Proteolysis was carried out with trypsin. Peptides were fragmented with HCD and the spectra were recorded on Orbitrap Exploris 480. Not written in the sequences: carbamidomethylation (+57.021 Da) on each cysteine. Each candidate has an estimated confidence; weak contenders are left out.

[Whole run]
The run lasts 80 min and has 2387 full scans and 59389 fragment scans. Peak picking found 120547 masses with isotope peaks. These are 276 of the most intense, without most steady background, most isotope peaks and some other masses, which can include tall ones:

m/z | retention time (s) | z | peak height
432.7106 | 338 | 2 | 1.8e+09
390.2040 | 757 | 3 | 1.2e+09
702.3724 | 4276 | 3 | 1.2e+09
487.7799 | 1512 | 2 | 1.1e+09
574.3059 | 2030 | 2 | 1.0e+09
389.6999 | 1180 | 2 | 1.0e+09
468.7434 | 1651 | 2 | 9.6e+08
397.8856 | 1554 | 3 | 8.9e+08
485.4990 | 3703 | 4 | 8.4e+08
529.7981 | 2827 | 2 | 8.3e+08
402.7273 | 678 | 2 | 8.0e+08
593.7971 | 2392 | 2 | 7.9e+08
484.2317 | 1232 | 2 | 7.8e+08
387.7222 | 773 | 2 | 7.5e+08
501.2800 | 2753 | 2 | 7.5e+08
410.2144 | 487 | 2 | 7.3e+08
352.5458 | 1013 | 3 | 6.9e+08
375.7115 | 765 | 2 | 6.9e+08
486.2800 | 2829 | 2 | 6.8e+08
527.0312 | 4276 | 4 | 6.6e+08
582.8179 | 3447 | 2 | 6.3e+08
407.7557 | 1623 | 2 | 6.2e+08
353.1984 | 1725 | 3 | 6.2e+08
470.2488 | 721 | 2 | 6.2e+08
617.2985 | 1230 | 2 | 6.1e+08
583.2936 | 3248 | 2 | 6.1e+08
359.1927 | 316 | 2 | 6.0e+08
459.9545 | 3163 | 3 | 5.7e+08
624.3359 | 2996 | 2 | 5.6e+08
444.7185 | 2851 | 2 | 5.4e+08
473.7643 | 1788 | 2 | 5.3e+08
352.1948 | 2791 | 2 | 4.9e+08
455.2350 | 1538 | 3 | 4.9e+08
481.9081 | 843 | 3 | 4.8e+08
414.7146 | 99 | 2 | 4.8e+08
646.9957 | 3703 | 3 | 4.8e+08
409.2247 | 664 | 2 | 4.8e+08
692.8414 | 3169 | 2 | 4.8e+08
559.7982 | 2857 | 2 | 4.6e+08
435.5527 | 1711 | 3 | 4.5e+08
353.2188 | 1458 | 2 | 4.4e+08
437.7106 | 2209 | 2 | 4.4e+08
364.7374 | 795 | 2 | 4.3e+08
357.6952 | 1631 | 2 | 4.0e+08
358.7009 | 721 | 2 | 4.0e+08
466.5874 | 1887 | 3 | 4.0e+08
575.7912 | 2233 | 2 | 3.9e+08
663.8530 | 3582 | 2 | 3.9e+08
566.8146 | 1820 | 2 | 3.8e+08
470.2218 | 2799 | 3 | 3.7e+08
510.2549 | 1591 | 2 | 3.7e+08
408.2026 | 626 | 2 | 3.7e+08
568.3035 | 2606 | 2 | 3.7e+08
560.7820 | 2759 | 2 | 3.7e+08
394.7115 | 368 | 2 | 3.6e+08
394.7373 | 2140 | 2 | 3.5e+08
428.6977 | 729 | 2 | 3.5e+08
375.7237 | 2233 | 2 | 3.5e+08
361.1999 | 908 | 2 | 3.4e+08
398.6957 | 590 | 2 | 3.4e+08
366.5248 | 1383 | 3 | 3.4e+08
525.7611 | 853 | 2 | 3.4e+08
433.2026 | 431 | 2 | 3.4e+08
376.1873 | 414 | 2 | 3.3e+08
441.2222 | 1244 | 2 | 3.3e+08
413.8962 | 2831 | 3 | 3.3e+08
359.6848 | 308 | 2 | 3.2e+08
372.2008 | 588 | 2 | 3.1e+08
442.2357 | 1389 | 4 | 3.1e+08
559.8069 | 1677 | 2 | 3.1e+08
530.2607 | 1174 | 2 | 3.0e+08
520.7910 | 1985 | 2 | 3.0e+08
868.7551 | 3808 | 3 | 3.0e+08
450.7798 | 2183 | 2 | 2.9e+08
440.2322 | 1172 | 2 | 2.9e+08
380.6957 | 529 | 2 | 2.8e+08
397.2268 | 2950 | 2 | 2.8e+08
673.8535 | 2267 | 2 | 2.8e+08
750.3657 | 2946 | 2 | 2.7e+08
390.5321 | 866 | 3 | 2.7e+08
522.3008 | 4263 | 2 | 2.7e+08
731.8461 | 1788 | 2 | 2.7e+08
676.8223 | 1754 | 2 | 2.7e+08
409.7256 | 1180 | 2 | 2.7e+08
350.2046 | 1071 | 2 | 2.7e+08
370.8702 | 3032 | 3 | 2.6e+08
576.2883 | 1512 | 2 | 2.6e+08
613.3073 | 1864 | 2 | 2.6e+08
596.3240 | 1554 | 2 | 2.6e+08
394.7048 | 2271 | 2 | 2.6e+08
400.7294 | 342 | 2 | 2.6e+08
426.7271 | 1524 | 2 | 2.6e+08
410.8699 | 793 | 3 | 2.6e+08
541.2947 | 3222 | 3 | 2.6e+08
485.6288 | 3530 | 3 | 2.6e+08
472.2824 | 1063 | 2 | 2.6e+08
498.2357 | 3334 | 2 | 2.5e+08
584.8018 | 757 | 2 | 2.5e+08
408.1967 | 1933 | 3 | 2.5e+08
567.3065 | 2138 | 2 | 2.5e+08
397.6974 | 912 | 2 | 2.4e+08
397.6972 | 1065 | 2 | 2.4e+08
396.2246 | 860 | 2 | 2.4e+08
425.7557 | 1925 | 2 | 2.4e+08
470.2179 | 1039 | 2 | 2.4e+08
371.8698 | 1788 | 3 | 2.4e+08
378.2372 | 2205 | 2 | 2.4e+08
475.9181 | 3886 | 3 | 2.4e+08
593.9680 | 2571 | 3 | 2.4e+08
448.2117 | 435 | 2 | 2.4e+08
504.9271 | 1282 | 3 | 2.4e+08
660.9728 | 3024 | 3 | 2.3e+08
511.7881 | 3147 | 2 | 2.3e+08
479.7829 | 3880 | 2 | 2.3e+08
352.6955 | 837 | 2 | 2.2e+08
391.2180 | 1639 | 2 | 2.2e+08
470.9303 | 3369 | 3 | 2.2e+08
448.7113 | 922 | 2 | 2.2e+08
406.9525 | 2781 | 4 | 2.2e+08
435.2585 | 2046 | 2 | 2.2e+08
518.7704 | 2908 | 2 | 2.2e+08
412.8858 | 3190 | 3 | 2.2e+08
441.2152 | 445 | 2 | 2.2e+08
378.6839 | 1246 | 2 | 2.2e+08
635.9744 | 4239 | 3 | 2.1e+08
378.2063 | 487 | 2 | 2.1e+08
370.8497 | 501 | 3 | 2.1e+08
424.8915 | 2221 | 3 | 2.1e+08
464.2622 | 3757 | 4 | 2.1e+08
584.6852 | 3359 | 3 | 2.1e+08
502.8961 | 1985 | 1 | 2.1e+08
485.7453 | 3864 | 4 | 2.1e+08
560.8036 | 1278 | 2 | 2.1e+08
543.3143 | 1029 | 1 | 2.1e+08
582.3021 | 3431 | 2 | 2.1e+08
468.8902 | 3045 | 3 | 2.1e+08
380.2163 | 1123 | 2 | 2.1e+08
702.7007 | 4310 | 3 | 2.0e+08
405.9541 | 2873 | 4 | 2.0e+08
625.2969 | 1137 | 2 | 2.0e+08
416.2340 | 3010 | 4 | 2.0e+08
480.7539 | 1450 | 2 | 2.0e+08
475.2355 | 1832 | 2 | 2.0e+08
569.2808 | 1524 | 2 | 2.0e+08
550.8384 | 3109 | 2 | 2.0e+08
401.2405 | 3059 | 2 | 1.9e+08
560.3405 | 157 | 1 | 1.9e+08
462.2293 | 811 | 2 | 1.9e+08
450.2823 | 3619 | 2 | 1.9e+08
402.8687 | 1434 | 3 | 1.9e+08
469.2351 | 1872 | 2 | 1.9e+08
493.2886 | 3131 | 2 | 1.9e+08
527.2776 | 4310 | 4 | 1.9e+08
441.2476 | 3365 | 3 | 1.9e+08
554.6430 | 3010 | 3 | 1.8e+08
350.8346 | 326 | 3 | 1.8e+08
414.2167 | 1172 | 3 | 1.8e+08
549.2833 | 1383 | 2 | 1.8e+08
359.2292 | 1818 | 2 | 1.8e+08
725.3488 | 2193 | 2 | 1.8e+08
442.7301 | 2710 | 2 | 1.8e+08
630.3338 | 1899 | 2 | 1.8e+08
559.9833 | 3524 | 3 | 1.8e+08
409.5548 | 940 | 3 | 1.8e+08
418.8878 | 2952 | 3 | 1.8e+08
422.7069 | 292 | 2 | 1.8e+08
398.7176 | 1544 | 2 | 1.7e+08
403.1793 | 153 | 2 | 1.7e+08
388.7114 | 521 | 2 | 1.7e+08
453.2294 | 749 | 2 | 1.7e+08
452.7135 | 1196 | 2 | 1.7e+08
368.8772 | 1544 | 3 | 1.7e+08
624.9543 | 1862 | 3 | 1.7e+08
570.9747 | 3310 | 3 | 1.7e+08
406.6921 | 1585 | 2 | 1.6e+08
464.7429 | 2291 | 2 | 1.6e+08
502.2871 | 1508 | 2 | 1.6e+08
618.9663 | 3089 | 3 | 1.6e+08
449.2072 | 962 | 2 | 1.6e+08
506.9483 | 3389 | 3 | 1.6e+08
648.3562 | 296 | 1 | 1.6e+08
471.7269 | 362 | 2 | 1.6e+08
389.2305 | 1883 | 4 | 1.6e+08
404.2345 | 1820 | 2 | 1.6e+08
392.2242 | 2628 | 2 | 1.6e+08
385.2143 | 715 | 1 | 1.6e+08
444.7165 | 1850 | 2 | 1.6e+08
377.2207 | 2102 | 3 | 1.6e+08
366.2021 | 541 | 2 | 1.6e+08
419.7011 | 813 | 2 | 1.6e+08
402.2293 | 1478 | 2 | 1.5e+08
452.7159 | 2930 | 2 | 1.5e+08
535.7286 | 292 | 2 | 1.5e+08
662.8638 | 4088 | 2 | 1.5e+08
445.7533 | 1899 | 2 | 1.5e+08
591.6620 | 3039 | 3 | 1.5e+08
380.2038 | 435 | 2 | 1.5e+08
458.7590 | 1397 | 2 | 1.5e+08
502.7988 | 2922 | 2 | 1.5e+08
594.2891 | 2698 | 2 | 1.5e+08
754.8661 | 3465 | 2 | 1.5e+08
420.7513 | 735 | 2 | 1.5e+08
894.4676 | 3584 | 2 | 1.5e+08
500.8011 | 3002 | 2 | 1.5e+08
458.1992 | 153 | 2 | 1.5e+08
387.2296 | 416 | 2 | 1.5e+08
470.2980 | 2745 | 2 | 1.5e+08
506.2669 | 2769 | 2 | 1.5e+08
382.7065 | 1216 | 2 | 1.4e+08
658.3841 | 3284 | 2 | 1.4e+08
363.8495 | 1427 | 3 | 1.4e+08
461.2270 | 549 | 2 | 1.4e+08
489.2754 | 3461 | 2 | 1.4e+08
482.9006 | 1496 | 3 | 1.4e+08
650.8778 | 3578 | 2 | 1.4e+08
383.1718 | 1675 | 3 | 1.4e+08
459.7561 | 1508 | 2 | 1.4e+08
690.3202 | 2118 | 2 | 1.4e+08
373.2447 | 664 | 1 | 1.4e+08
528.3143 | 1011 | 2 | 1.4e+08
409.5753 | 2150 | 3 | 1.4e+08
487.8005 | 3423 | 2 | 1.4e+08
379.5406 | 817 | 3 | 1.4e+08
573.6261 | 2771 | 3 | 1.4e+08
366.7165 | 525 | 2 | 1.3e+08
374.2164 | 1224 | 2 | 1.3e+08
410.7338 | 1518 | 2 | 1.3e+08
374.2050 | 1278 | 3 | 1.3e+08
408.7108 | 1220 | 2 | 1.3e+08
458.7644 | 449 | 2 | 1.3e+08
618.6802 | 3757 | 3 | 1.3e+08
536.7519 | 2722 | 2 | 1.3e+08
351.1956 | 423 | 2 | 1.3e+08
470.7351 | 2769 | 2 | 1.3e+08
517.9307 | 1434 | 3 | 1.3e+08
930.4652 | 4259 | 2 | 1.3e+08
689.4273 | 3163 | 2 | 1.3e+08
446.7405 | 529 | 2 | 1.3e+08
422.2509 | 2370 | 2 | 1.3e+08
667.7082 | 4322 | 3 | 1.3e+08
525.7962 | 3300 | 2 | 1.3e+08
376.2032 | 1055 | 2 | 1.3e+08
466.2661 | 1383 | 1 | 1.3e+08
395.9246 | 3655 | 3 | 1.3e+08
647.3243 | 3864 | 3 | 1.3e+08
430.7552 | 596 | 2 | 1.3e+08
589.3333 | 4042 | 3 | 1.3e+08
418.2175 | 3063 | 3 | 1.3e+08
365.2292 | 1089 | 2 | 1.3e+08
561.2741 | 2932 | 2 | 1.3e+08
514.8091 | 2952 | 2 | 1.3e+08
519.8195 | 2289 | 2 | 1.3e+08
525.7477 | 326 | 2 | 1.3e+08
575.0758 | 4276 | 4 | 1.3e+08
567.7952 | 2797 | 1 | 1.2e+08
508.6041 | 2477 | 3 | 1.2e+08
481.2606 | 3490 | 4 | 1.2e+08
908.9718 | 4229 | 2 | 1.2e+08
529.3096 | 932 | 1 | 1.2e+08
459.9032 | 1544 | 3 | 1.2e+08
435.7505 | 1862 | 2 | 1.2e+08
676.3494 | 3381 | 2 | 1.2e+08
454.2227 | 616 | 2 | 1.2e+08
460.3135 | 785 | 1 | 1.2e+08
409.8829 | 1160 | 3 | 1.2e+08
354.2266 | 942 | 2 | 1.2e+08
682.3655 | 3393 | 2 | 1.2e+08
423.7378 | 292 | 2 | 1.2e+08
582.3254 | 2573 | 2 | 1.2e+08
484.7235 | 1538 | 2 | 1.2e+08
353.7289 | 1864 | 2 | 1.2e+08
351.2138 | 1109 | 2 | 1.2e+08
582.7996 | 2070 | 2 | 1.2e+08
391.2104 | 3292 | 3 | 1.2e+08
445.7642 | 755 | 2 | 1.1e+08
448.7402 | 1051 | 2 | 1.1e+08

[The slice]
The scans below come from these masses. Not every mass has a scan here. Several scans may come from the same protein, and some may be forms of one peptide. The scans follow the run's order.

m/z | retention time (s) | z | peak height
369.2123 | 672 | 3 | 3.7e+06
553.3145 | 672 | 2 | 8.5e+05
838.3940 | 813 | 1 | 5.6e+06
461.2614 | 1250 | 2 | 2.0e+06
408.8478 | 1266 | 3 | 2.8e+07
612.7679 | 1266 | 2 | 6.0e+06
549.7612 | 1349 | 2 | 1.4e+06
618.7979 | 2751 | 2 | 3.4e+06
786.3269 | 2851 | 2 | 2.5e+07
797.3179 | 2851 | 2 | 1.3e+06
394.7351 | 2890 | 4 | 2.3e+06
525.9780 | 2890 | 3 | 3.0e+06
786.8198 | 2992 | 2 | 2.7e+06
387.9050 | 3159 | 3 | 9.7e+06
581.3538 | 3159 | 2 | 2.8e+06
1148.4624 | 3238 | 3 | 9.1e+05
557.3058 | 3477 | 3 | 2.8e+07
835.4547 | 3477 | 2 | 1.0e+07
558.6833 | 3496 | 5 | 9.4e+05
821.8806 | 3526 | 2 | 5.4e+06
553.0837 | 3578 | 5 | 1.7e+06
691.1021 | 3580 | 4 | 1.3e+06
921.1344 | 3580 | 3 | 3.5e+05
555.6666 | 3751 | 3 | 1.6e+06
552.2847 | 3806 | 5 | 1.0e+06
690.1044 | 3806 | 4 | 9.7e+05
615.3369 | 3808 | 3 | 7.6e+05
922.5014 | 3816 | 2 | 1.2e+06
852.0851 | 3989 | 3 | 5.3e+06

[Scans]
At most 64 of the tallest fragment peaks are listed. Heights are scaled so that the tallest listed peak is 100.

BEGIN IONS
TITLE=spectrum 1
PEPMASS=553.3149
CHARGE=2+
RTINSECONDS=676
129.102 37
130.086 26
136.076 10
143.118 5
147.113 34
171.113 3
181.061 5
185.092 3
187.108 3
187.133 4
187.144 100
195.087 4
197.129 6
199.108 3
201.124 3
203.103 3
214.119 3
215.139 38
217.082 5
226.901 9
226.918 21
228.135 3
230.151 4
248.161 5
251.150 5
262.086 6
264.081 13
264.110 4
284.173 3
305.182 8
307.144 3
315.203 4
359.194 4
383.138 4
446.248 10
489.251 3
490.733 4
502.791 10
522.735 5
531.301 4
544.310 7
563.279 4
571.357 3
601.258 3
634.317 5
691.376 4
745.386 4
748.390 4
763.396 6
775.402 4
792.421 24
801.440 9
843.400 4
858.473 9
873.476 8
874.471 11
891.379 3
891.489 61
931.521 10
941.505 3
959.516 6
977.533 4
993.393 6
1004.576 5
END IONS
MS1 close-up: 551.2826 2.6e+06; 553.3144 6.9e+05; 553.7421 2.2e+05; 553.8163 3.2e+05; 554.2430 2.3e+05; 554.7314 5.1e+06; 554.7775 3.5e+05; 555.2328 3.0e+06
Peak labels:
147.11,y1 +K
248.16,y2 +T
305.18,y3 +G
691.38,y6 +RTQ[Deamidated]
792.42,y7 +T
891.49,y8 +V
446.25,y8^2+
1004.58,y9 +L
502.79,y9^2+
215.14,b2 +TL
571.36,b5 +VTR
801.44,b7 +TQ[Deamidated]
858.47,b8 +G
959.52,b9 +T
129.10,y1-H2O
130.09,y1-NH3
230.15,y2-H2O
775.40,y7-NH3
873.48,y8-H2O
874.47,y8-NH3
197.13,b2-H2O
941.51,b9-H2O
187.14,a2
931.52,a9
544.31,prec-H2O^2+
201.12,internal VT
Putative peptide: TLVTRTQ[Deamidated]GTK, 98%

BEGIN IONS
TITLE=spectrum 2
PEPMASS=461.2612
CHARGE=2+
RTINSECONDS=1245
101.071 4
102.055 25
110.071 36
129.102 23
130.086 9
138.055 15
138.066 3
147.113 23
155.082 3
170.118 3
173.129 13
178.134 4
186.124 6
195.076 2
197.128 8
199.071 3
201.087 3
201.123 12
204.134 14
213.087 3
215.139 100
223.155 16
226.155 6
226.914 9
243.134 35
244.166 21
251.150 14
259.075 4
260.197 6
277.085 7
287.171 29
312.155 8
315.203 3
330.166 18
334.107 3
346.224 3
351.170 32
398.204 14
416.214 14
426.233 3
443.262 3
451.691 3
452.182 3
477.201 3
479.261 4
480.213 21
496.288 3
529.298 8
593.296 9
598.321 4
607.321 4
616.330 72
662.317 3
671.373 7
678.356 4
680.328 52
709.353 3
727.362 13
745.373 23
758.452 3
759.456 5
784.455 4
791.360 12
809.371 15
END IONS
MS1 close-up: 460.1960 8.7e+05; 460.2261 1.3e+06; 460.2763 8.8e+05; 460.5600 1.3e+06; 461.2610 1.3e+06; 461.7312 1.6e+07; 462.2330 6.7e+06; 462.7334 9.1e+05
Peak labels:
147.11,y1 +K
244.17,y2 +P
315.20,y3 +A
443.26,y4 +Q
671.37,y6 +LD
784.46,y7 +I
251.15,b2 +HI
479.26,b4 +LD
607.32,b5 +Q
678.36,b6 +A
129.10,y1-H2O
130.09,y1-NH3
226.16,y2-H2O
426.23,y4-NH3
346.22,b3-H2O
223.16,a2
101.07,immonium Q
110.07,immonium H
Putative peptide: HILDQAPK, 99%

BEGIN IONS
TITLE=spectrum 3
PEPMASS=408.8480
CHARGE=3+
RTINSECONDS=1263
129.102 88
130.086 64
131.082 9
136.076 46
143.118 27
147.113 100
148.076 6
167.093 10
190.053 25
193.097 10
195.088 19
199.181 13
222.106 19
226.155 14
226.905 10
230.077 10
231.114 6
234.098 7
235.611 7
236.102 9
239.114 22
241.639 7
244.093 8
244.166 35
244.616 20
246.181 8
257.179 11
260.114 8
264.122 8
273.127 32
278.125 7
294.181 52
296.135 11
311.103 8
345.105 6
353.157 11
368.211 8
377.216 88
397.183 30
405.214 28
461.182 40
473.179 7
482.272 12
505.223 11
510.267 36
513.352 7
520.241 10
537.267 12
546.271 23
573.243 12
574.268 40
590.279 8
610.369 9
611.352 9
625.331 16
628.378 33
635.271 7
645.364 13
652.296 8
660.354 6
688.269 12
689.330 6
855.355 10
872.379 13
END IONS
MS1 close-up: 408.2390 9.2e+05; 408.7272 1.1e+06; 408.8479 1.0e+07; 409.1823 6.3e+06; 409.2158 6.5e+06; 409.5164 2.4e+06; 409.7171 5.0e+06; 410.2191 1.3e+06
Peak labels:
147.11,y1 +K
294.18,y2 +F
537.27,y4 +NE
652.30,y5 +D
872.38,y7 +GY
505.22,y8^2+ +H
353.16,b4
573.24,b6 +GY
688.27,b7 +D
129.10,y1-H2O
130.09,y1-NH3
405.21,y3-H2O
520.24,y4-NH3
635.27,y5-NH3
855.36,y7-NH3
278.13,internal GTH-H2O
296.14,internal GTH
473.18,internal HGYD
136.08,immonium Y
Putative peptide: GGTHGYDNEFK, 99%

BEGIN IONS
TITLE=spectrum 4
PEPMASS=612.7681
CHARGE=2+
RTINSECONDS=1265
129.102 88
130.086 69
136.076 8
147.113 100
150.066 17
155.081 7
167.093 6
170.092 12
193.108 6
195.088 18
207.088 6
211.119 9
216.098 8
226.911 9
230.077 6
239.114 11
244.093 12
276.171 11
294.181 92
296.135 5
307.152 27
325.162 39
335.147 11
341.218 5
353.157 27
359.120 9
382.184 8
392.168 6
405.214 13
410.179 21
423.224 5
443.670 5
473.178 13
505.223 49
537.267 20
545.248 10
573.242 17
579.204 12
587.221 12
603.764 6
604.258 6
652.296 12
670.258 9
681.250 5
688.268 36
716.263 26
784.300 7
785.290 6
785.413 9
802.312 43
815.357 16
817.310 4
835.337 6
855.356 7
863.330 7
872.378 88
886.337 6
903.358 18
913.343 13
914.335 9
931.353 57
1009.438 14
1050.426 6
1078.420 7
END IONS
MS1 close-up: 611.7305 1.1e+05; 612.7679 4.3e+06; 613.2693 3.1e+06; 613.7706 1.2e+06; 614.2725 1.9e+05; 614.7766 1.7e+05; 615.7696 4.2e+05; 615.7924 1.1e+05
The same neutral mass as scan 3, in a different charge state and at about the same time. Shared peaks include scan 3's b6, b7, y1, y2, y4, y5, y7 and y8^2+.
Peak labels:
147.11,y1 +K
294.18,y2 +F
423.22,y3 +E
537.27,y4 +N
652.30,y5 +D
815.36,y6 +Y
872.38,y7 +G
1009.44,y8 +H
505.22,y8^2+
216.10,b3 +GGT
353.16,b4 +H
410.18,b5 +G
573.24,b6 +Y
688.27,b7 +D
802.31,b8 +N
931.35,b9 +E
1078.42,b10 +F
129.10,y1-H2O
130.09,y1-NH3
276.17,y2-H2O
405.21,y3-H2O
855.36,y7-NH3
335.15,b4-H2O
392.17,b5-H2O
670.26,b7-H2O
784.30,b8-H2O
785.29,b8-NH3
913.34,b9-H2O
914.34,b9-NH3
325.16,a4
382.18,a5
545.25,a6
903.36,a9
1050.43,a10
603.76,prec-H2O^2+
604.26,prec-NH3^2+
167.09,internal HG-CO
195.09,internal HG
211.12,internal TH-CO
230.08,internal DN
239.11,internal TH
244.09,internal NE
296.14,internal GTH
359.12,internal DNE
473.18,internal HGYD
136.08,immonium Y
Putative peptide: GGTHGYDNEFK, 99%

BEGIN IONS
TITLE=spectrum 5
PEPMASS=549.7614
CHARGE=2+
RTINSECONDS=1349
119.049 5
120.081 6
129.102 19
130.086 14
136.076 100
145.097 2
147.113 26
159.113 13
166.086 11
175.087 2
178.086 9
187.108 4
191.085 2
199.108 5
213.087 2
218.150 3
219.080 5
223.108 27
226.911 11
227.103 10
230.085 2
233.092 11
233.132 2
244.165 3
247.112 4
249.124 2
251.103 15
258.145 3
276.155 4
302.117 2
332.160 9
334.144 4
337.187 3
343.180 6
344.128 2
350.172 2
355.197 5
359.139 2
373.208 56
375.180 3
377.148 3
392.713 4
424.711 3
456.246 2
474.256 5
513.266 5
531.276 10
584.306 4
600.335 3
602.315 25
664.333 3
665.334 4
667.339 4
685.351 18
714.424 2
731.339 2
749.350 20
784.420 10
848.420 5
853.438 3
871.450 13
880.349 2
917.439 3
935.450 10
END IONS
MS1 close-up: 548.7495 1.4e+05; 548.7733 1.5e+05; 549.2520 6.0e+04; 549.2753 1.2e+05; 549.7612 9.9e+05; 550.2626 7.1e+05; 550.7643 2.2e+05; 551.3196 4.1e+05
Peak labels:
147.11,y1 +K
276.16,y2 +E
373.21,y3 +P
474.26,y4 +T
531.28,y5 +G
602.32,y6 +A
749.35,y7 +M[Oxidation]
375.18,y7^2+
848.42,y8 +V
424.71,y8^2+
935.45,y9 +S
251.10,b2 +YS
350.17,b3 +V
129.10,y1-H2O
130.09,y1-NH3
258.15,y2-H2O
355.20,y3-H2O
456.25,y4-H2O
513.27,y5-H2O
584.31,y6-H2O
685.35,y7-CH4SO
731.34,y7-H2O
343.18,y7-CH4SO^2+
784.42,y8-CH4SO
392.71,y8-CH4SO^2+
871.45,y9-CH4SO
917.44,y9-H2O
233.09,b2-H2O
332.16,b3-H2O
223.11,a2
159.11,internal SV-CO
187.11,internal SV
191.09,internal M[Oxidation]A-CO
199.11,internal TP
219.08,internal M[Oxidation]A
227.10,internal PE
247.11,internal VM[Oxidation]
334.14,internal SVM[Oxidation]
377.15,internal M[Oxidation]AGT
136.08,immonium Y
Putative peptide: YSVM[Oxidation]AGTPEK, 99%

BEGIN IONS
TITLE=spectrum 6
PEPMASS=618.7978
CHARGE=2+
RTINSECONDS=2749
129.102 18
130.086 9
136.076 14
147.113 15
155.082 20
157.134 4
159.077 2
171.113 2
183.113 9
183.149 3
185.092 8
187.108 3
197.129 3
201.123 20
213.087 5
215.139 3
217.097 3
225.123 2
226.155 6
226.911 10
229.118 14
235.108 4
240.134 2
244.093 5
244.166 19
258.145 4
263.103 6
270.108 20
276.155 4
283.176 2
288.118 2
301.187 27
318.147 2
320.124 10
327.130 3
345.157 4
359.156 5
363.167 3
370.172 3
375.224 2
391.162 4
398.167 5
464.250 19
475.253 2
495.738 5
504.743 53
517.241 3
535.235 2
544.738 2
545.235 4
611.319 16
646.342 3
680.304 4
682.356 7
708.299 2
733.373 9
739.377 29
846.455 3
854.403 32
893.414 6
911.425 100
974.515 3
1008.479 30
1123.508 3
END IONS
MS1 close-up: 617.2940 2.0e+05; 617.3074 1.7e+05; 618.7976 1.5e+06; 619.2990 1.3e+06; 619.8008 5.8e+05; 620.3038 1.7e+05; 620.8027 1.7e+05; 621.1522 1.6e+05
Peak labels:
147.11,y1 +K
244.17,y2 +P
301.19,y3 +G
464.25,y4 +Y
611.32,y5 +F
682.36,y6 +A
739.38,y7 +G
854.40,y8 +D
911.43,y9 +G
1008.48,y10 +P
504.74,y10^2+
1123.51,y11 +N[Deamidated]
229.12,b2 +LN[Deamidated]
129.10,y1-H2O
130.09,y1-NH3
226.16,y2-H2O
283.18,y3-H2O
893.41,y9-H2O
495.74,y10-H2O^2+
201.12,a2
155.08,internal PG
185.09,internal N[Deamidated]P-CO
213.09,internal N[Deamidated]P
244.09,internal DGA
270.11,internal N[Deamidated]PG
318.15,internal YGP
327.13,internal PGDG
391.16,internal DGAF
398.17,internal PGDGA
545.24,internal PGDGAF
136.08,immonium Y
Putative peptide: LN[Deamidated]PGDGAFYGPK, 99%

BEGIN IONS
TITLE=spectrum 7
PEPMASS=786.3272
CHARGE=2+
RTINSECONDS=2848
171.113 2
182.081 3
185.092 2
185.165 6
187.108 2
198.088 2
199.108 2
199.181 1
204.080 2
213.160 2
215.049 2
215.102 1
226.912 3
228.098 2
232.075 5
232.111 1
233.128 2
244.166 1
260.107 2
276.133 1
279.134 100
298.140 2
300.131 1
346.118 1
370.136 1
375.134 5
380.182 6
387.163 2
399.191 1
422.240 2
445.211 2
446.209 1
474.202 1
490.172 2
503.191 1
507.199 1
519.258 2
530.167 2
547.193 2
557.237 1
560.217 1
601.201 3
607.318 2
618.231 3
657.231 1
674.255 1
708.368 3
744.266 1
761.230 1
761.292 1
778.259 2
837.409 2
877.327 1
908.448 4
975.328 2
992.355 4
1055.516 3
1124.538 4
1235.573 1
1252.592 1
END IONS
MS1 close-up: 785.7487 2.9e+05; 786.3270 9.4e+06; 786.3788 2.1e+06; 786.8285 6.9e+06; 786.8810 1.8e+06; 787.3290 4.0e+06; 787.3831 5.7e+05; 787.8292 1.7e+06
Peak labels:
182.08,y1 +Y
279.13,y2 +P
380.18,y3 +T
232.08,b2 +AC
490.17,b5 +SNG
618.23,b6 +Q
778.26,b7 +C
877.33,b8 +V
992.36,b9 +D
601.20,b6-NH3
761.23,b7-NH3
975.33,b9-NH3
204.08,a2
171.11,internal TP-CO
187.11,internal VD-CO
199.11,internal TP
215.10,internal VD
232.11,internal CV-CO
260.11,internal CV
300.13,internal NGQ
346.12,internal GQC
375.13,internal CVD
387.16,internal SNGQ
474.20,internal CVDV
503.19,internal QCVD
Putative peptide: ACSNGQCVDVTTPY, 99%

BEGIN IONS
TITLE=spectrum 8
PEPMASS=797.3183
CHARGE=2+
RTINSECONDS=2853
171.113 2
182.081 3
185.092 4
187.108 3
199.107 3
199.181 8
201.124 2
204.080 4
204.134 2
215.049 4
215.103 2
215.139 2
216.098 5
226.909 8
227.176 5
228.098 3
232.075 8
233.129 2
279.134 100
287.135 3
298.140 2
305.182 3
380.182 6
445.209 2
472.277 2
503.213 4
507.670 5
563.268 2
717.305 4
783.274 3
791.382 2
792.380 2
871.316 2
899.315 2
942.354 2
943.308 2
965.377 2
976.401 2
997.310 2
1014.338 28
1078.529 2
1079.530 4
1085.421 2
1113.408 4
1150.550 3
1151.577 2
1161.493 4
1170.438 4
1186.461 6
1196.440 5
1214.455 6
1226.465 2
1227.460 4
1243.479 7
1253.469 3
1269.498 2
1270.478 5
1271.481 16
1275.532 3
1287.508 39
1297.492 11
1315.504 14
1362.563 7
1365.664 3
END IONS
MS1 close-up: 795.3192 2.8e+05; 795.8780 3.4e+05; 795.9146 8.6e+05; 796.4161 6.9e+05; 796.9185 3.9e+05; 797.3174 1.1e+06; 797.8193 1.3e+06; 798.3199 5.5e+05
Relative to scan 7, this peptide measures about 21.98 Da heavier. Shared peaks include that scan's b2, y1, y2 and y3. Shifted by that mass: that scan's b9 to 1014.34.
Peak labels:
182.08,y1 +Y
279.13,y2 +P
380.18,y3 +T
717.31,y6 +D[Cation:Na]VT
976.40,y8 +CV
1161.49,y10 +GQ
1275.53,y11 +N
1362.56,y12 +S
232.08,b2 +AC
1014.34,b9
1113.41,b10 +V
1214.46,b11 +T
1315.50,b12 +T
997.31,b9-NH3
1196.44,b11-H2O
1297.49,b12-H2O
204.08,a2
1186.46,a11
1287.51,a12
171.11,internal TP-CO
199.11,internal TP
201.12,internal VT
Putative peptide: ACSNGQCVDVTTPY, carrying a sodium ion in place of a proton (+21.982 Da) at an undetermined site, 90%

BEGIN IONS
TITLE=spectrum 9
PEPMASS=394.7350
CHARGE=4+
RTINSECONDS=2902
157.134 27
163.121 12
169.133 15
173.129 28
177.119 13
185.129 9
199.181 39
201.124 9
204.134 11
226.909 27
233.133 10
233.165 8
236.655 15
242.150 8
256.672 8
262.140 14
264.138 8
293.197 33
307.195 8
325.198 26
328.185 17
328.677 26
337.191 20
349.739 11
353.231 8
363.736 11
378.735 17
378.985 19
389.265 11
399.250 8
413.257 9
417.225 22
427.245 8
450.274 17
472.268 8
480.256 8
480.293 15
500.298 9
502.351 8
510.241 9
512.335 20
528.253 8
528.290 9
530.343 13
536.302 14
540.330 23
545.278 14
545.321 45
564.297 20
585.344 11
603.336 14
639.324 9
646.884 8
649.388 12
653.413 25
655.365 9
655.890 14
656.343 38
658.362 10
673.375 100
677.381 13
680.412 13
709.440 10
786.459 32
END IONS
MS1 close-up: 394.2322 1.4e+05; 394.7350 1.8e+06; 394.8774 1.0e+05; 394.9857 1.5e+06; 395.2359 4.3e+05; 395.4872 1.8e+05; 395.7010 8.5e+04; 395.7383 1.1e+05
Peak labels:
204.13,y2 +GK
545.32,y5 +NRA
673.38,y6 +Q
337.19,y6^2+
786.46,y7 +I
450.27,y8^2+ +L
417.23,b3 +M[Oxidation]IR
564.30,b4 +F
677.38,b5 +I
528.29,y5-NH3
656.34,y6-NH3
328.68,y6-NH3^2+
353.23,b3-CH4SO
500.30,b4-CH4SO
233.13,a2
536.30,a4
649.39,a5
378.74,prec-CH4SO^4+
530.34,internal IRFI
378.99,prec-CH4SO^4+ isotope
Putative peptide: M[Oxidation]IRFILIQNRAGK, 99%

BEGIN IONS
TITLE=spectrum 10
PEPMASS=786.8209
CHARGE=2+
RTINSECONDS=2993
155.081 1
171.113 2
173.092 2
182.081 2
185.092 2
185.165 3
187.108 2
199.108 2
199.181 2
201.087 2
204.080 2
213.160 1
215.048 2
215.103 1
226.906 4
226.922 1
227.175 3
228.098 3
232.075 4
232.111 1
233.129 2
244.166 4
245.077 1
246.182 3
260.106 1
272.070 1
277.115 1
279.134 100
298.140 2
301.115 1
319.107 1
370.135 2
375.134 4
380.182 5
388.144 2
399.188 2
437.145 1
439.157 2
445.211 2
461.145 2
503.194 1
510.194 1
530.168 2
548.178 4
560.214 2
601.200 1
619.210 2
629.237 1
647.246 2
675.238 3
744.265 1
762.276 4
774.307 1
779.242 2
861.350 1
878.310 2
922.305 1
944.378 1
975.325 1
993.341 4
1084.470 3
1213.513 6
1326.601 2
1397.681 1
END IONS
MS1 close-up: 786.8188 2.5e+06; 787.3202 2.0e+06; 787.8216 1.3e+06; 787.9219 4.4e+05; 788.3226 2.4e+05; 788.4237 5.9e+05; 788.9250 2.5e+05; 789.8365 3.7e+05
Compared with scan 7, the neutral mass is about 0.99 Da heavier. Shared peaks include that scan's b2, y1, y2 and y3. Moved by the same mass: that scan's b6 to 619.21, b7 to 779.24, b8 to 878.31, b9 to 993.34.
Peak labels:
182.08,y1 +Y
279.13,y2 +P
380.18,y3 +T
232.08,b2 +AC
319.11,b3 +S
619.21,b6 +N[Deamidated]GQ
779.24,b7 +C
878.31,b8 +V
993.34,b9 +D
601.20,b6-H2O
975.33,b9-H2O
204.08,a2
171.11,internal TP-CO
187.11,internal VD-CO
199.11,internal TP
215.10,internal VD
232.11,internal CV-CO
260.11,internal CV
301.12,internal N[Deamidated]GQ
375.13,internal CVD
388.14,internal SN[Deamidated]GQ
461.15,internal N[Deamidated]GQC
503.19,internal QCVD
Putative peptide: ACSN[Deamidated]GQCVDVTTPY, 80%; alternatively ACSNGQ[Deamidated]CVDVTTPY, 15%
These differ only in where the modification sits.

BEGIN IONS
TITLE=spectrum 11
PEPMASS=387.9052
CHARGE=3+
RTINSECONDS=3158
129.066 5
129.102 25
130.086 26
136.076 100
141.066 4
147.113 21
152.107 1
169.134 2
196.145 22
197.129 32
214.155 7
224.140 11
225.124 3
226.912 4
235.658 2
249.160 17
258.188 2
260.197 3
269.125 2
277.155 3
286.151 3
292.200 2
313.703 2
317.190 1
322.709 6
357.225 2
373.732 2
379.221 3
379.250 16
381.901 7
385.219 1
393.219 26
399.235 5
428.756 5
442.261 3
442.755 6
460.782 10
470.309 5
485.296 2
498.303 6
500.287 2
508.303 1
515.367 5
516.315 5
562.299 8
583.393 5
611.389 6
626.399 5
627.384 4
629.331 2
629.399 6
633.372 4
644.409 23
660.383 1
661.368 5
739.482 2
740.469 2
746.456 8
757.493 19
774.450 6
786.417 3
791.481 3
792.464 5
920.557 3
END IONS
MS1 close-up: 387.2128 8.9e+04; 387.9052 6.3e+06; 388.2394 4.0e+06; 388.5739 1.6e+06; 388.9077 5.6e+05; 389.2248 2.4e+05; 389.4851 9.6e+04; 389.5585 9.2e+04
Peak labels:
147.11,y1 +K
260.20,y2 +L
515.37,y4 +RV
258.19,y4^2+
644.41,y5 +E
322.71,y5^2+
757.49,y6 +L
379.25,y6^2+
920.56,y7 +Y
460.78,y7^2+
508.30,b8^2+
129.10,y1-H2O
130.09,y1-NH3
626.40,y5-H2O
627.38,y5-NH3
313.70,y5-H2O^2+
739.48,y6-H2O
740.47,y6-NH3
224.14,b2-H2O
225.12,b2-NH3
500.29,b4-H2O
629.33,b5-H2O
786.42,b6-NH3
393.22,b6-H2O^2+
442.76,b7-H2O^2+
214.16,a2
381.90,prec-H2O^3+
249.16,internal LY-CO
277.16,internal LY
286.15,internal ER
385.22,internal ERV
399.24,internal LER
498.30,internal LERV
562.30,internal YLER
136.08,immonium Y
Putative peptide: QLYLERVLK, 99%

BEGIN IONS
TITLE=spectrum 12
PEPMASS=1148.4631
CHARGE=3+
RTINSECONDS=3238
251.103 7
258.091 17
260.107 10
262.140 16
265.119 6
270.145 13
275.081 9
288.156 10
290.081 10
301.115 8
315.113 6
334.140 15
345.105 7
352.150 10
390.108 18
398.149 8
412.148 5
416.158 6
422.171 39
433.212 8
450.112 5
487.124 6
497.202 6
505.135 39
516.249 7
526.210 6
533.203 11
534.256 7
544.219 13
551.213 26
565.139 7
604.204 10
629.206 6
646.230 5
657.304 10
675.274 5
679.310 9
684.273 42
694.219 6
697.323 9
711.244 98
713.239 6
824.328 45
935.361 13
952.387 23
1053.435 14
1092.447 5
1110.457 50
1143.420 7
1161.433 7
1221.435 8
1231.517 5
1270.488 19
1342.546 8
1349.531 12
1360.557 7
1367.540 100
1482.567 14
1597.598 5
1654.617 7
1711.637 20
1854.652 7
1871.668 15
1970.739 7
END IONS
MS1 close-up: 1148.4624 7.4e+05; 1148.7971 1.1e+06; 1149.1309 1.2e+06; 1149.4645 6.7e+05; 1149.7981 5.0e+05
Peak labels:
262.14,y2 +DK
422.17,y3 +C
551.21,y4 +E
711.24,y5 +C
824.33,y6 +I
952.39,y7 +Q
1053.44,y8 +T
1110.46,y9 +G
1270.49,y10 +C
1367.54,y11 +P
684.27,y11^2+
1482.57,y12 +D
1597.60,y13 +D
1654.62,y14 +G
1711.64,y15 +G
1871.67,y16 +C
1970.74,y17 +V
288.16,b3 +TVS
1231.52,b11
1360.56,b12 +E
533.20,y4-H2O
694.22,y5-NH3
935.36,y7-NH3
1092.45,y9-H2O
1349.53,y11-H2O
675.27,y11-H2O^2+
1854.65,y16-NH3
270.15,b3-H2O
433.21,b4-H2O
534.26,b5-H2O
697.32,b6-H2O
1342.55,b12-H2O
251.10,internal SY
258.09,internal PC
260.11,internal VC
265.12,internal YT
275.08,internal CGG
290.08,internal CE
301.12,internal ENG
315.11,internal PCG
334.14,internal SYT-H2O
345.11,internal GGDD
352.15,internal SYT
390.11,internal CGGD
416.16,internal PCGT
450.11,internal CEC
544.22,internal PCGTQ
565.14,internal CECD
657.30,internal PCGTQI
Putative peptide: TVSYTYSEENGEIVCGGDDPCGTQICECDK, 99%

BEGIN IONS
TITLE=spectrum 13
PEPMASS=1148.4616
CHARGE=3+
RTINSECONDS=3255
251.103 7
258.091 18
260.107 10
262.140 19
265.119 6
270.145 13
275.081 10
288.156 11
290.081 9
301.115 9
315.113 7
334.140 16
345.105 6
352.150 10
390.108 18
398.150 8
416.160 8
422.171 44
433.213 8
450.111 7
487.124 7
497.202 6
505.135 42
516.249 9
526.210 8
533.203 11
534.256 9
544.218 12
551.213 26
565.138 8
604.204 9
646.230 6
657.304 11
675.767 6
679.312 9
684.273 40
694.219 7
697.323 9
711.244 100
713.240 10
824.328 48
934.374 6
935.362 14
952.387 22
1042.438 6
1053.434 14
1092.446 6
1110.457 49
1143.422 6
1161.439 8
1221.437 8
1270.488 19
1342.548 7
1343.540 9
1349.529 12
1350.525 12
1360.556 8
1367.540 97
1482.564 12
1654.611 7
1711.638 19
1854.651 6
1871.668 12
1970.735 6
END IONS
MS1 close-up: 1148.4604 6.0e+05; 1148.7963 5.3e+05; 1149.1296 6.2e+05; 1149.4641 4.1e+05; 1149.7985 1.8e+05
The same precursor as scan 12 and at about the same time. Recurring here: scan 12's y10, y11, y11^2+, y12, y14, y15, y16 and y17.
Peak labels:
262.14,y2 +DK
422.17,y3 +C
551.21,y4 +E
711.24,y5 +C
824.33,y6 +I
952.39,y7 +Q
1053.43,y8 +T
1110.46,y9 +G
1270.49,y10 +C
1367.54,y11 +P
684.27,y11^2+
1482.56,y12 +D
1654.61,y14 +GD
1711.64,y15 +G
1871.67,y16 +C
1970.74,y17 +V
288.16,b3 +TVS
1360.56,b12
533.20,y4-H2O
694.22,y5-NH3
934.37,y7-H2O
935.36,y7-NH3
1092.45,y9-H2O
1349.53,y11-H2O
1350.53,y11-NH3
1854.65,y16-NH3
270.15,b3-H2O
433.21,b4-H2O
534.26,b5-H2O
697.32,b6-H2O
1042.44,b9-H2O
1342.55,b12-H2O
1343.54,b12-NH3
251.10,internal SY
258.09,internal PC
260.11,internal VC
265.12,internal YT
275.08,internal CGG
290.08,internal CE
301.12,internal ENG
315.11,internal PCG
334.14,internal SYT-H2O
345.11,internal GGDD
352.15,internal SYT
390.11,internal CGGD
416.16,internal PCGT
450.11,internal CEC
544.22,internal PCGTQ
565.14,internal CECD
657.30,internal PCGTQI
Putative peptide: TVSYTYSEENGEIVCGGDDPCGTQICECDK, 99%

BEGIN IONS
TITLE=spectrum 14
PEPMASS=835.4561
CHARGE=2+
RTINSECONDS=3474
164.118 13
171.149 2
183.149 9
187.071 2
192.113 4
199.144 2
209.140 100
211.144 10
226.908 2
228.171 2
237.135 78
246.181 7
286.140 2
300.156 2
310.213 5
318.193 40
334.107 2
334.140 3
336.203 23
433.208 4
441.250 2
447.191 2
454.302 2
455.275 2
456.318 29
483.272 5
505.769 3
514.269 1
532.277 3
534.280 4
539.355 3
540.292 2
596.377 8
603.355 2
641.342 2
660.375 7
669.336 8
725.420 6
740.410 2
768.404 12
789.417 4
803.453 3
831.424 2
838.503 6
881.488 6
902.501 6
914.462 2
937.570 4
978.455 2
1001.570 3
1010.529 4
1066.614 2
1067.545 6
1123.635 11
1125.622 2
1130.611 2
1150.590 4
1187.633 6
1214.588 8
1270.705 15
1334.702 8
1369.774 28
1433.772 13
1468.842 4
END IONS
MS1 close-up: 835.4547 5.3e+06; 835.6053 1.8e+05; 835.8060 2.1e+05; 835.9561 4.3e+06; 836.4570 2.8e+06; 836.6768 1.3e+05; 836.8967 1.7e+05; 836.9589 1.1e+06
Peak labels:
902.50,y8
1001.57,y9 +V
1130.61,y10 +E
1187.63,y11 +G
1334.70,y12 +F
1433.77,y13 +V
237.14,b2 +HV
336.20,b3 +V
483.27,b4 +F
540.29,b5 +G
669.34,b6 +E
768.40,b7 +V
318.19,b3-H2O
1150.59,b11-H2O
209.14,a2
455.28,a4
641.34,a6
740.41,a7
171.15,internal VV-CO
187.07,internal GE
199.14,internal VV
286.14,internal GEV
300.16,internal EGL
334.14,internal FGE
433.21,internal VFGE
Putative peptide: HVVFGEVTEGLDVLR, 90%

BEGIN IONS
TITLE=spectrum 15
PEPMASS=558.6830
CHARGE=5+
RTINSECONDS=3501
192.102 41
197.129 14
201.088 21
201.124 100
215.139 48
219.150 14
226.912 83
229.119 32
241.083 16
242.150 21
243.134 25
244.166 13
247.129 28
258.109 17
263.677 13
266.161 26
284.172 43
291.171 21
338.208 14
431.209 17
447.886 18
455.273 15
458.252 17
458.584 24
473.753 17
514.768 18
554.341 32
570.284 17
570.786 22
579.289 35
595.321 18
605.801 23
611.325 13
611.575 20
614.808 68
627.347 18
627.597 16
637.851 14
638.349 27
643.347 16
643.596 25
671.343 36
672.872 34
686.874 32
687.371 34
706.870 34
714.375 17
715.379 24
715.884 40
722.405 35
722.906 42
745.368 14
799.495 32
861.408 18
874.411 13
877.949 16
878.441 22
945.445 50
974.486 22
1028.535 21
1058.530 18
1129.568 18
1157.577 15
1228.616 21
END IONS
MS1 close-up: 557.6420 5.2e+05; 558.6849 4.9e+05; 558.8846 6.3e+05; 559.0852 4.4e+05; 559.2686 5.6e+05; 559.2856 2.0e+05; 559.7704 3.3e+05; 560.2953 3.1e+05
Peak labels:
284.17,y2 +HK
1028.54,y8
514.77,y8^2+
1157.58,y9 +E
579.29,y9^2+
1228.62,y10 +A
614.81,y10^2+
671.34,y11^2+ +I
706.87,y12^2+ +A
455.27,b4
554.34,b5 +V
714.38,b6 +C
861.41,b7 +M[Oxidation]
431.21,b7^2+
974.49,b8 +L
266.16,y2-H2O
570.28,y9-H2O^2+
605.80,y10-H2O^2+
570.79,y9-H2O^2+ isotope
Putative peptide: VQRAVCM[Oxidation]LSNTTAIAEAW[Dioxidation]ARLDHK, 35%

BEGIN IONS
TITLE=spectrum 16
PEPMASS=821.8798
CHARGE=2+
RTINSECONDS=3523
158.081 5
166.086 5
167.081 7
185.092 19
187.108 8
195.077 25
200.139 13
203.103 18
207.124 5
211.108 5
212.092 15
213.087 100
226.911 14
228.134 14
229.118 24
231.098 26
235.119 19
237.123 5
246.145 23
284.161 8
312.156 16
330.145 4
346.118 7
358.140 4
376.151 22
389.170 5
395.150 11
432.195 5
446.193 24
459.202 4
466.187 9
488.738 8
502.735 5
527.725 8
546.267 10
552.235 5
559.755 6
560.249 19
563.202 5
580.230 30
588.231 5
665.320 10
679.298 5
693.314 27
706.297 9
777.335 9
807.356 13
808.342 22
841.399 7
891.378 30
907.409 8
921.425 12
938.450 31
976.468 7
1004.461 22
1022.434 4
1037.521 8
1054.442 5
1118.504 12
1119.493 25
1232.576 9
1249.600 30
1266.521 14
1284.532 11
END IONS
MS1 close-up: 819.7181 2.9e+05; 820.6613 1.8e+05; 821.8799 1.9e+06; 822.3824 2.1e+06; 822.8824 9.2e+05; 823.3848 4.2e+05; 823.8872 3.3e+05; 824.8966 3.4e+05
Peak labels:
246.15,y2 +NI
841.40,y7
938.45,y8 +P
1037.52,y9 +V
1249.60,y11 +PD
231.10,b2 +ET
1284.53,b11
228.13,y2-H2O
229.12,y2-NH3
1232.58,y11-NH3
213.09,b2-H2O
376.15,b3-H2O
588.23,b5-H2O
1266.52,b11-H2O
203.10,a2
312.16,internal PDV
346.12,internal CAN
395.15,internal PHC
459.20,internal CANI
466.19,internal PHCA
546.27,internal PDVPH
580.23,internal PHCAN
693.31,internal PHCANI
706.30,internal PDVPHC
Putative peptide: ETYPDVPHCANINI, 50%; alternatively ETYPDVPHCANINL, 50%
Leucine and isoleucine cannot be told apart here.

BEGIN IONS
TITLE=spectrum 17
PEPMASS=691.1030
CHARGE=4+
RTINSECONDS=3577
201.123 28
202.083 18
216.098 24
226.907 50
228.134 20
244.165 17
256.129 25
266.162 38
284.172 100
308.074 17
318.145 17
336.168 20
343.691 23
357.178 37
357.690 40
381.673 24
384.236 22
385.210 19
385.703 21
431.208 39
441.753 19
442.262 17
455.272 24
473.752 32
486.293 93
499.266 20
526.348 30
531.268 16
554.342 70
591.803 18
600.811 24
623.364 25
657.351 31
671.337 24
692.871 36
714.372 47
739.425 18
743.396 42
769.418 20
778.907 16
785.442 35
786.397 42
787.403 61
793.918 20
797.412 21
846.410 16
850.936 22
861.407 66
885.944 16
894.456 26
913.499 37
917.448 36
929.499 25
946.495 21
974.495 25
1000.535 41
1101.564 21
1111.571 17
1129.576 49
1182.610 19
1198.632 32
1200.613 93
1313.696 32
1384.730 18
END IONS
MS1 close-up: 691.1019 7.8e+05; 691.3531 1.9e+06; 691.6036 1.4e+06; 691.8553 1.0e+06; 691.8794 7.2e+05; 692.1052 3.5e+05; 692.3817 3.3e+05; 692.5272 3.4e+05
Peak labels:
284.17,y2 +HK
739.43,y6
929.50,y7 +W[Trp->Kynurenin]
1000.54,y8 +A
1129.58,y9 +E
1200.61,y10 +A
600.81,y10^2+
1313.70,y11 +I
657.35,y11^2+
1384.73,y12 +A
692.87,y12^2+
743.40,y13^2+ +T
793.92,y14^2+ +T
850.94,y15^2+ +N
894.46,y16^2+ +S
228.13,b2 +VQ
384.24,b3 +R
455.27,b4 +A
554.34,b5 +V
714.37,b6 +C
357.69,b6^2+
861.41,b7 +M[Oxidation]
431.21,b7^2+
974.50,b8 +L
531.27,b9^2+ +S
266.16,y2-H2O
1111.57,y9-H2O
1182.61,y10-H2O
591.80,y10-H2O^2+
885.94,y16-NH3^2+
797.41,b7-CH4SO
526.35,a5
946.50,a8
201.12,internal LS
202.08,internal SN
216.10,internal NT
308.07,internal CM[Oxidation]
385.21,internal AIAE
Putative peptide: VQRAVCM[Oxidation]LSNTTAIAEAW[Trp->Kynurenin]ARLDHK, 85%

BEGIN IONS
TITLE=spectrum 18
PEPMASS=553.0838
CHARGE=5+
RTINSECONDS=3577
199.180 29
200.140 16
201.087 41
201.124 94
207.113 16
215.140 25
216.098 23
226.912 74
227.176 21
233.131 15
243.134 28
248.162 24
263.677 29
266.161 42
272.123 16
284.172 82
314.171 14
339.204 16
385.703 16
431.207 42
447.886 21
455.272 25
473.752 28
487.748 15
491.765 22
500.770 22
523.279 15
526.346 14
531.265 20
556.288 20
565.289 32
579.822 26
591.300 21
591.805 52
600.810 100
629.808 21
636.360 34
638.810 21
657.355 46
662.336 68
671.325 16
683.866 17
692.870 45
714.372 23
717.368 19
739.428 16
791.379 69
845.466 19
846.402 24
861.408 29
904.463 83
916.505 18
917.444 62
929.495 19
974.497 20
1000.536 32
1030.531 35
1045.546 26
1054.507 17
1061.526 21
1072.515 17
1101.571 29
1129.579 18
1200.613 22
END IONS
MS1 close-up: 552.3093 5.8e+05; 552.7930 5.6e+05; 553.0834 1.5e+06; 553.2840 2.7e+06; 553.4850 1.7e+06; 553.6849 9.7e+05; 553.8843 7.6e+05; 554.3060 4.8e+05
Same neutral mass as scan 17, at another charge and at about the same time. The peaks in common include scan 17's y6, y7, y8, y9, y10, y10^2+, y11^2+ and y12^2+.
Peak labels:
284.17,y2 +HK
739.43,y6
929.50,y7 +W[Trp->Kynurenin]
1000.54,y8 +A
500.77,y8^2+
1129.58,y9 +E
565.29,y9^2+
1200.61,y10 +A
600.81,y10^2+
657.36,y11^2+ +I
692.87,y12^2+ +A
455.27,b4
714.37,b6 +VC
861.41,b7 +M[Oxidation]
431.21,b7^2+
974.50,b8 +L
487.75,b8^2+
1061.53,b9 +S
531.27,b9^2+
638.81,b11^2+ +NT
266.16,y2-H2O
491.77,y8-H2O^2+
556.29,y9-H2O^2+
591.81,y10-H2O^2+
683.87,y12-H2O^2+
629.81,b11-H2O^2+
200.14,a2
201.09,internal AE
201.12,internal LS
216.10,internal NT
272.12,internal AEA
314.17,internal IAE
Putative peptide: VQRAVCM[Oxidation]LSNTTAIAEAW[Trp->Kynurenin]ARLDHK, 85%

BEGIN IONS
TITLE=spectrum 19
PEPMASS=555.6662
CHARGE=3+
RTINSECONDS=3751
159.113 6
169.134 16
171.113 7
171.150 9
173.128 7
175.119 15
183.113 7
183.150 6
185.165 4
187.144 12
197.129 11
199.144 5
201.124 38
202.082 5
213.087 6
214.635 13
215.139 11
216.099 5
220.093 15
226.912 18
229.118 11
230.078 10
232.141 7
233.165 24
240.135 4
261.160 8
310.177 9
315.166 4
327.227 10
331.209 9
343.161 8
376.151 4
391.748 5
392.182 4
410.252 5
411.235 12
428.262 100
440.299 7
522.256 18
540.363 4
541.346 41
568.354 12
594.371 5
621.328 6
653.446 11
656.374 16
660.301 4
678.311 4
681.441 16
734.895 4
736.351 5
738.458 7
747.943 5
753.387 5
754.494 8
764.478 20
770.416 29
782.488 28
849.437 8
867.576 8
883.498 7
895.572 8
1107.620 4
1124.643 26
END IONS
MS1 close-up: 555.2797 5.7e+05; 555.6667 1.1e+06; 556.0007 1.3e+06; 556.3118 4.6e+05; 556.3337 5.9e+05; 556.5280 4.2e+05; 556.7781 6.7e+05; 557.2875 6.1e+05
Peak labels:
175.12,y1 +R
232.14,y2 +G
331.21,y3 +V
428.26,y4 +P
214.64,y4^2+
541.35,y5 +L
656.37,y6 +D
770.42,y7 +N
883.50,y8 +L
747.94,y13^2+
171.11,b2 +GI
440.30,b4 +LR
568.35,b5 +Q
681.44,b6 +I
782.49,b7 +T
391.75,b7^2+
895.57,b8 +L
1124.64,b10 +ND
410.25,y4-H2O
411.24,y4-NH3
753.39,y7-NH3
764.48,b7-H2O
1107.62,b10-NH3
540.36,a5
653.45,a6
754.49,a7
867.58,a8
169.13,internal PV-CO
187.14,internal IT-CO
197.13,internal PV
201.12,internal DL-CO
202.08,internal ND-CO
215.14,internal IT
229.12,internal DL
230.08,internal ND
343.16,internal LND
Putative peptide: GILRQITLNDLPVGR, 50%; alternatively GILRQITINDLPVGR, 50%
Leucine and isoleucine cannot be told apart here.

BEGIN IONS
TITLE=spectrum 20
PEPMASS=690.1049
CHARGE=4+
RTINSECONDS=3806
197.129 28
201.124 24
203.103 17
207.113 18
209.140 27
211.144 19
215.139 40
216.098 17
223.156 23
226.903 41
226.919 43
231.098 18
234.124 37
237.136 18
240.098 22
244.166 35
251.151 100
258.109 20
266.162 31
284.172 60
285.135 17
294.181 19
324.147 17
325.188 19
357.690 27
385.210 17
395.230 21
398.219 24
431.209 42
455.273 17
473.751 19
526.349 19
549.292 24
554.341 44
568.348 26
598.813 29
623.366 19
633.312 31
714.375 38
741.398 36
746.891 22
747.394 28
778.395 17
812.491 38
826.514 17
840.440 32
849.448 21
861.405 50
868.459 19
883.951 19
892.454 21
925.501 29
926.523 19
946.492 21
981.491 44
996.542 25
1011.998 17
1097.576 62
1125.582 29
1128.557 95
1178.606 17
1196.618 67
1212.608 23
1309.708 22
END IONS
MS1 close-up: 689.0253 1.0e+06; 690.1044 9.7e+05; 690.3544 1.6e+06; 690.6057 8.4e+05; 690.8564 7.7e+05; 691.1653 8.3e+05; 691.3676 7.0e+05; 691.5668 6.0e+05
Compared with scan 18, the neutral mass is about 3.99 Da lighter. Shared peaks include scan 18's b4, b6, b7, b7^2+ and y2. Moved by the same mass, divided by the ion's charge: that scan's y7 to 925.50, y8 to 996.54, y9 to 1125.58, y10 to 1196.62, y10^2+ to 598.81.
Peak labels:
284.17,y2 +HK
925.50,y7
996.54,y8 +A
1125.58,y9 +E
1196.62,y10 +A
598.81,y10^2+
1309.71,y11 +I
741.40,y13^2+ +TA
892.45,y16^2+ +SNT
455.27,b4
554.34,b5 +V
714.38,b6 +C
357.69,b6^2+
861.41,b7 +M[Oxidation]
431.21,b7^2+
266.16,y2-H2O
1178.61,y10-H2O
883.95,y16-NH3^2+
526.35,a5
385.21,internal AIAE
Putative peptide: VQRAVCM[Oxidation]LSNTTAIAEAWARLDHK, 99%

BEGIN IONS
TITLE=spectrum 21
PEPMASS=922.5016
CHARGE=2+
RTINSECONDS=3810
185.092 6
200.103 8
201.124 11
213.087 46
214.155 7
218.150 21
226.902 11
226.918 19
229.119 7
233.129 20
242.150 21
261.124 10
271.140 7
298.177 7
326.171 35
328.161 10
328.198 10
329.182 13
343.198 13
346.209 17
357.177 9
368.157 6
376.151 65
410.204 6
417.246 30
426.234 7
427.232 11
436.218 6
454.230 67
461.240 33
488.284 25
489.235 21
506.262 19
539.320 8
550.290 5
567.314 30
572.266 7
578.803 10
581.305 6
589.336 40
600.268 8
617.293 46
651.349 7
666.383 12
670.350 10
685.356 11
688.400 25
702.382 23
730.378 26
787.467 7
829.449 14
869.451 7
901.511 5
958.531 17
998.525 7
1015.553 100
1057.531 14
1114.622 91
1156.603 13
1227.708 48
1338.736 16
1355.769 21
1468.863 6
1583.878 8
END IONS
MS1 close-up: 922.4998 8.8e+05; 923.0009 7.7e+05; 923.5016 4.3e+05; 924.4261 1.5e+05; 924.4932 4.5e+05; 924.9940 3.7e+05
Peak labels:
218.15,y2 +AK
346.21,y3 +Q
417.25,y4 +A
488.28,y5 +A
589.34,y6 +T
688.40,y7 +V
787.47,y8 +V
901.51,y9 +N
958.53,y10 +G
1015.55,y11 +G
1114.62,y12 +V
1227.71,y13 +I
1355.77,y14 +Q
1583.88,y16 +N[Deamidated]L
261.12,b2 +YP
376.15,b3 +N[Deamidated]
489.24,b4 +L
617.29,b5 +Q
730.38,b6 +I
829.45,b7 +V
1057.53,b10 +GGN
1156.60,b11 +V
201.12,y2-NH3
328.20,y3-H2O
329.18,y3-NH3
998.53,y11-NH3
1338.74,y14-NH3
600.27,b5-NH3
233.13,a2
461.24,a4
702.38,a6
185.09,internal PN[Deamidated]-CO
200.10,internal AQ
213.09,internal PN[Deamidated]
214.16,internal LQ-CO
229.12,internal N[Deamidated]L
242.15,internal LQ
271.14,internal GNV
326.17,internal PN[Deamidated]L
328.16,internal VGGN
343.20,internal VTAA
357.18,internal N[Deamidated]LQ
454.23,internal PN[Deamidated]LQ
567.31,internal PN[Deamidated]LQI
666.38,internal PN[Deamidated]LQIV
Putative peptide: YPN[Deamidated]LQIVGGNVVTAAQAK, 65%; alternatively YPN[Deamidated]LQVIGGNVVTAAQAK, 10%
The order of two neighbouring residues is in doubt.

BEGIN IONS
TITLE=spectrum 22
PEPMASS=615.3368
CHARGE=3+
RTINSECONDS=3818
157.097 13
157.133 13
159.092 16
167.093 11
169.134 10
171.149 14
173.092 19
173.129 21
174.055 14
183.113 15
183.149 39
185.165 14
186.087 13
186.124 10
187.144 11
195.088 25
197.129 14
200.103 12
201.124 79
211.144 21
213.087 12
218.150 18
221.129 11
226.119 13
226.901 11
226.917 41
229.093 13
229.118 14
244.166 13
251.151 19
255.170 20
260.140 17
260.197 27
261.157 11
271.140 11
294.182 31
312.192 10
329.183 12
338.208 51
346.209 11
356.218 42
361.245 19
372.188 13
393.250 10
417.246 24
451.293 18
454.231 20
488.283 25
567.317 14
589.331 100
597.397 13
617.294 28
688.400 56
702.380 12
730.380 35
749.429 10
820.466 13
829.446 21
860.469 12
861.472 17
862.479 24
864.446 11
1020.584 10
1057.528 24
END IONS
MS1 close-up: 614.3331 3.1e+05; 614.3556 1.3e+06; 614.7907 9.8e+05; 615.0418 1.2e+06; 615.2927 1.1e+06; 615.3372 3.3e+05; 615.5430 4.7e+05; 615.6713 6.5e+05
Peak labels:
218.15,y2 +AK
346.21,y3 +Q
417.25,y4 +A
488.28,y5 +A
589.33,y6 +T
688.40,y7 +V
617.29,b5
829.45,b7 +VI
1057.53,b10 +GGN
201.12,y2-NH3
329.18,y3-NH3
229.09,internal GGN
271.14,internal GNV
372.19,internal TAAQ
454.23,internal PNLQ[Deamidated]
Putative peptide: YPNLQ[Deamidated]VIGGNVVTAAQAK, 55%; alternatively YPN[Deamidated]LQVIGGNVVTAAQAK, 40%
These differ only in where the modification sits.

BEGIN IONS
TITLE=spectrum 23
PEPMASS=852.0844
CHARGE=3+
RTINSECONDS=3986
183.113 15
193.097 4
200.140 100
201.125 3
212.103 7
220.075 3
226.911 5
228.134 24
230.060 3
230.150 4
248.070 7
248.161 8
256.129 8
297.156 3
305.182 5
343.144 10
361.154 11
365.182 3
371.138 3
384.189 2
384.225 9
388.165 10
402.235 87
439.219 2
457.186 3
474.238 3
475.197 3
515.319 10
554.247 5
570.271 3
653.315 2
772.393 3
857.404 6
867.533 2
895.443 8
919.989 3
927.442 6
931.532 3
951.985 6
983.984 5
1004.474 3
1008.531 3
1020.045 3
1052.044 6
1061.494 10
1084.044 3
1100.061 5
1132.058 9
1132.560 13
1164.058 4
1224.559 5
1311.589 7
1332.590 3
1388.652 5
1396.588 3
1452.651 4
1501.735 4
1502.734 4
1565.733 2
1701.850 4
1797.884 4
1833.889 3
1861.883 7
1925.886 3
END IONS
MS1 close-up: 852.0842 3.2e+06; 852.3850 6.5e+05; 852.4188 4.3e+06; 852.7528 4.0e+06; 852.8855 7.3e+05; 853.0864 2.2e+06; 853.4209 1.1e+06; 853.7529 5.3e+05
Peak labels:
248.16,y2 +TK
305.18,y3 +G
402.24,y4 +P
515.32,y5 +L
931.53,y9
772.39,y14^2+
927.44,y16^2+ +YM[Oxidation]
983.98,y17^2+ +I
1084.04,y19^2+ +SL
1164.06,y20^2+ +C
228.13,b2 +NI
388.17,b3 +C
475.20,b4 +S
230.15,y2-H2O
384.23,y4-H2O
867.53,y9-CH4SO
895.44,y16-CH4SO^2+
951.99,y17-CH4SO^2+
1052.04,y19-CH4SO^2+
1132.06,y20-CH4SO^2+
371.14,b3-NH3
457.19,b4-H2O
570.27,b5-H2O
200.14,a2
183.11,internal SL-H2O
201.13,internal SL
220.08,internal CS-CO
230.06,internal CS-H2O
248.07,internal CS
256.13,internal PGT
343.14,internal ICS-H2O
361.15,internal ICS
474.24,internal ICSL
1132.56,y20-CH4SO^2+ isotope
Putative peptide: NICSLIYM[Oxidation]PRDEDIGM[Oxidation]VLPGTK, 99%

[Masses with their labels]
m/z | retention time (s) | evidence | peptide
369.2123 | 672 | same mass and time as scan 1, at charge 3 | TLVTRTQ[Deamidated]GTK
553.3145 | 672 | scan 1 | TLVTRTQ[Deamidated]GTK
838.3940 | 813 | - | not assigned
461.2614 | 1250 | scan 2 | HILDQAPK
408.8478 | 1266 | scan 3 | GGTHGYDNEFK
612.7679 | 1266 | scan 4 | GGTHGYDNEFK
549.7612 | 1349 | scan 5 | YSVM[Oxidation]AGTPEK
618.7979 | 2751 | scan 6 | LN[Deamidated]PGDGAFYGPK
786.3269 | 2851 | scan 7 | ACSNGQCVDVTTPY
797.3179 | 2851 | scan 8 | ACSNGQCVDVTTPY with a sodium ion in place of a proton (+21.982 Da) (unlocalised)
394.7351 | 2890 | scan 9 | M[Oxidation]IRFILIQNRAGK
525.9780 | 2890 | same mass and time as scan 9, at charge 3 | M[Oxidation]IRFILIQNRAGK
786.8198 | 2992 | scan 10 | ACSN[Deamidated]GQCVDVTTPY (site uncertain)
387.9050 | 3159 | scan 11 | QLYLERVLK
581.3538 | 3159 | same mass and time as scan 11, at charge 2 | QLYLERVLK
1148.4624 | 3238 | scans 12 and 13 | TVSYTYSEENGEIVCGGDDPCGTQICECDK
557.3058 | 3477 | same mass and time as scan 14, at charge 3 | HVVFGEVTEGLDVLR
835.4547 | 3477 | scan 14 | HVVFGEVTEGLDVLR
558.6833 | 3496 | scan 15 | VQRAVCM[Oxidation]LSNTTAIAEAW[Dioxidation]ARLDHK (only a guess)
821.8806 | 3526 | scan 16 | ETYPDVPHCANINI (I or L uncertain)
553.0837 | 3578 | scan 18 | VQRAVCM[Oxidation]LSNTTAIAEAW[Trp->Kynurenin]ARLDHK
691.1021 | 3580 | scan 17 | VQRAVCM[Oxidation]LSNTTAIAEAW[Trp->Kynurenin]ARLDHK
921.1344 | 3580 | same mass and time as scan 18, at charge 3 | VQRAVCM[Oxidation]LSNTTAIAEAW[Trp->Kynurenin]ARLDHK
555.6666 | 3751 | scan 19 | GILRQITLNDLPVGR (I or L uncertain)
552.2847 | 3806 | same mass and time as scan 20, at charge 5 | VQRAVCM[Oxidation]LSNTTAIAEAWARLDHK
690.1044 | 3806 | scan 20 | VQRAVCM[Oxidation]LSNTTAIAEAWARLDHK
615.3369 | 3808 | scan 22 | YPNLQ[Deamidated]VIGGNVVTAAQAK (site uncertain)
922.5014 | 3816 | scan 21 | YPN[Deamidated]LQIVGGNVVTAAQAK (uncertain)
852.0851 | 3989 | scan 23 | NICSLIYM[Oxidation]PRDEDIGM[Oxidation]VLPGTK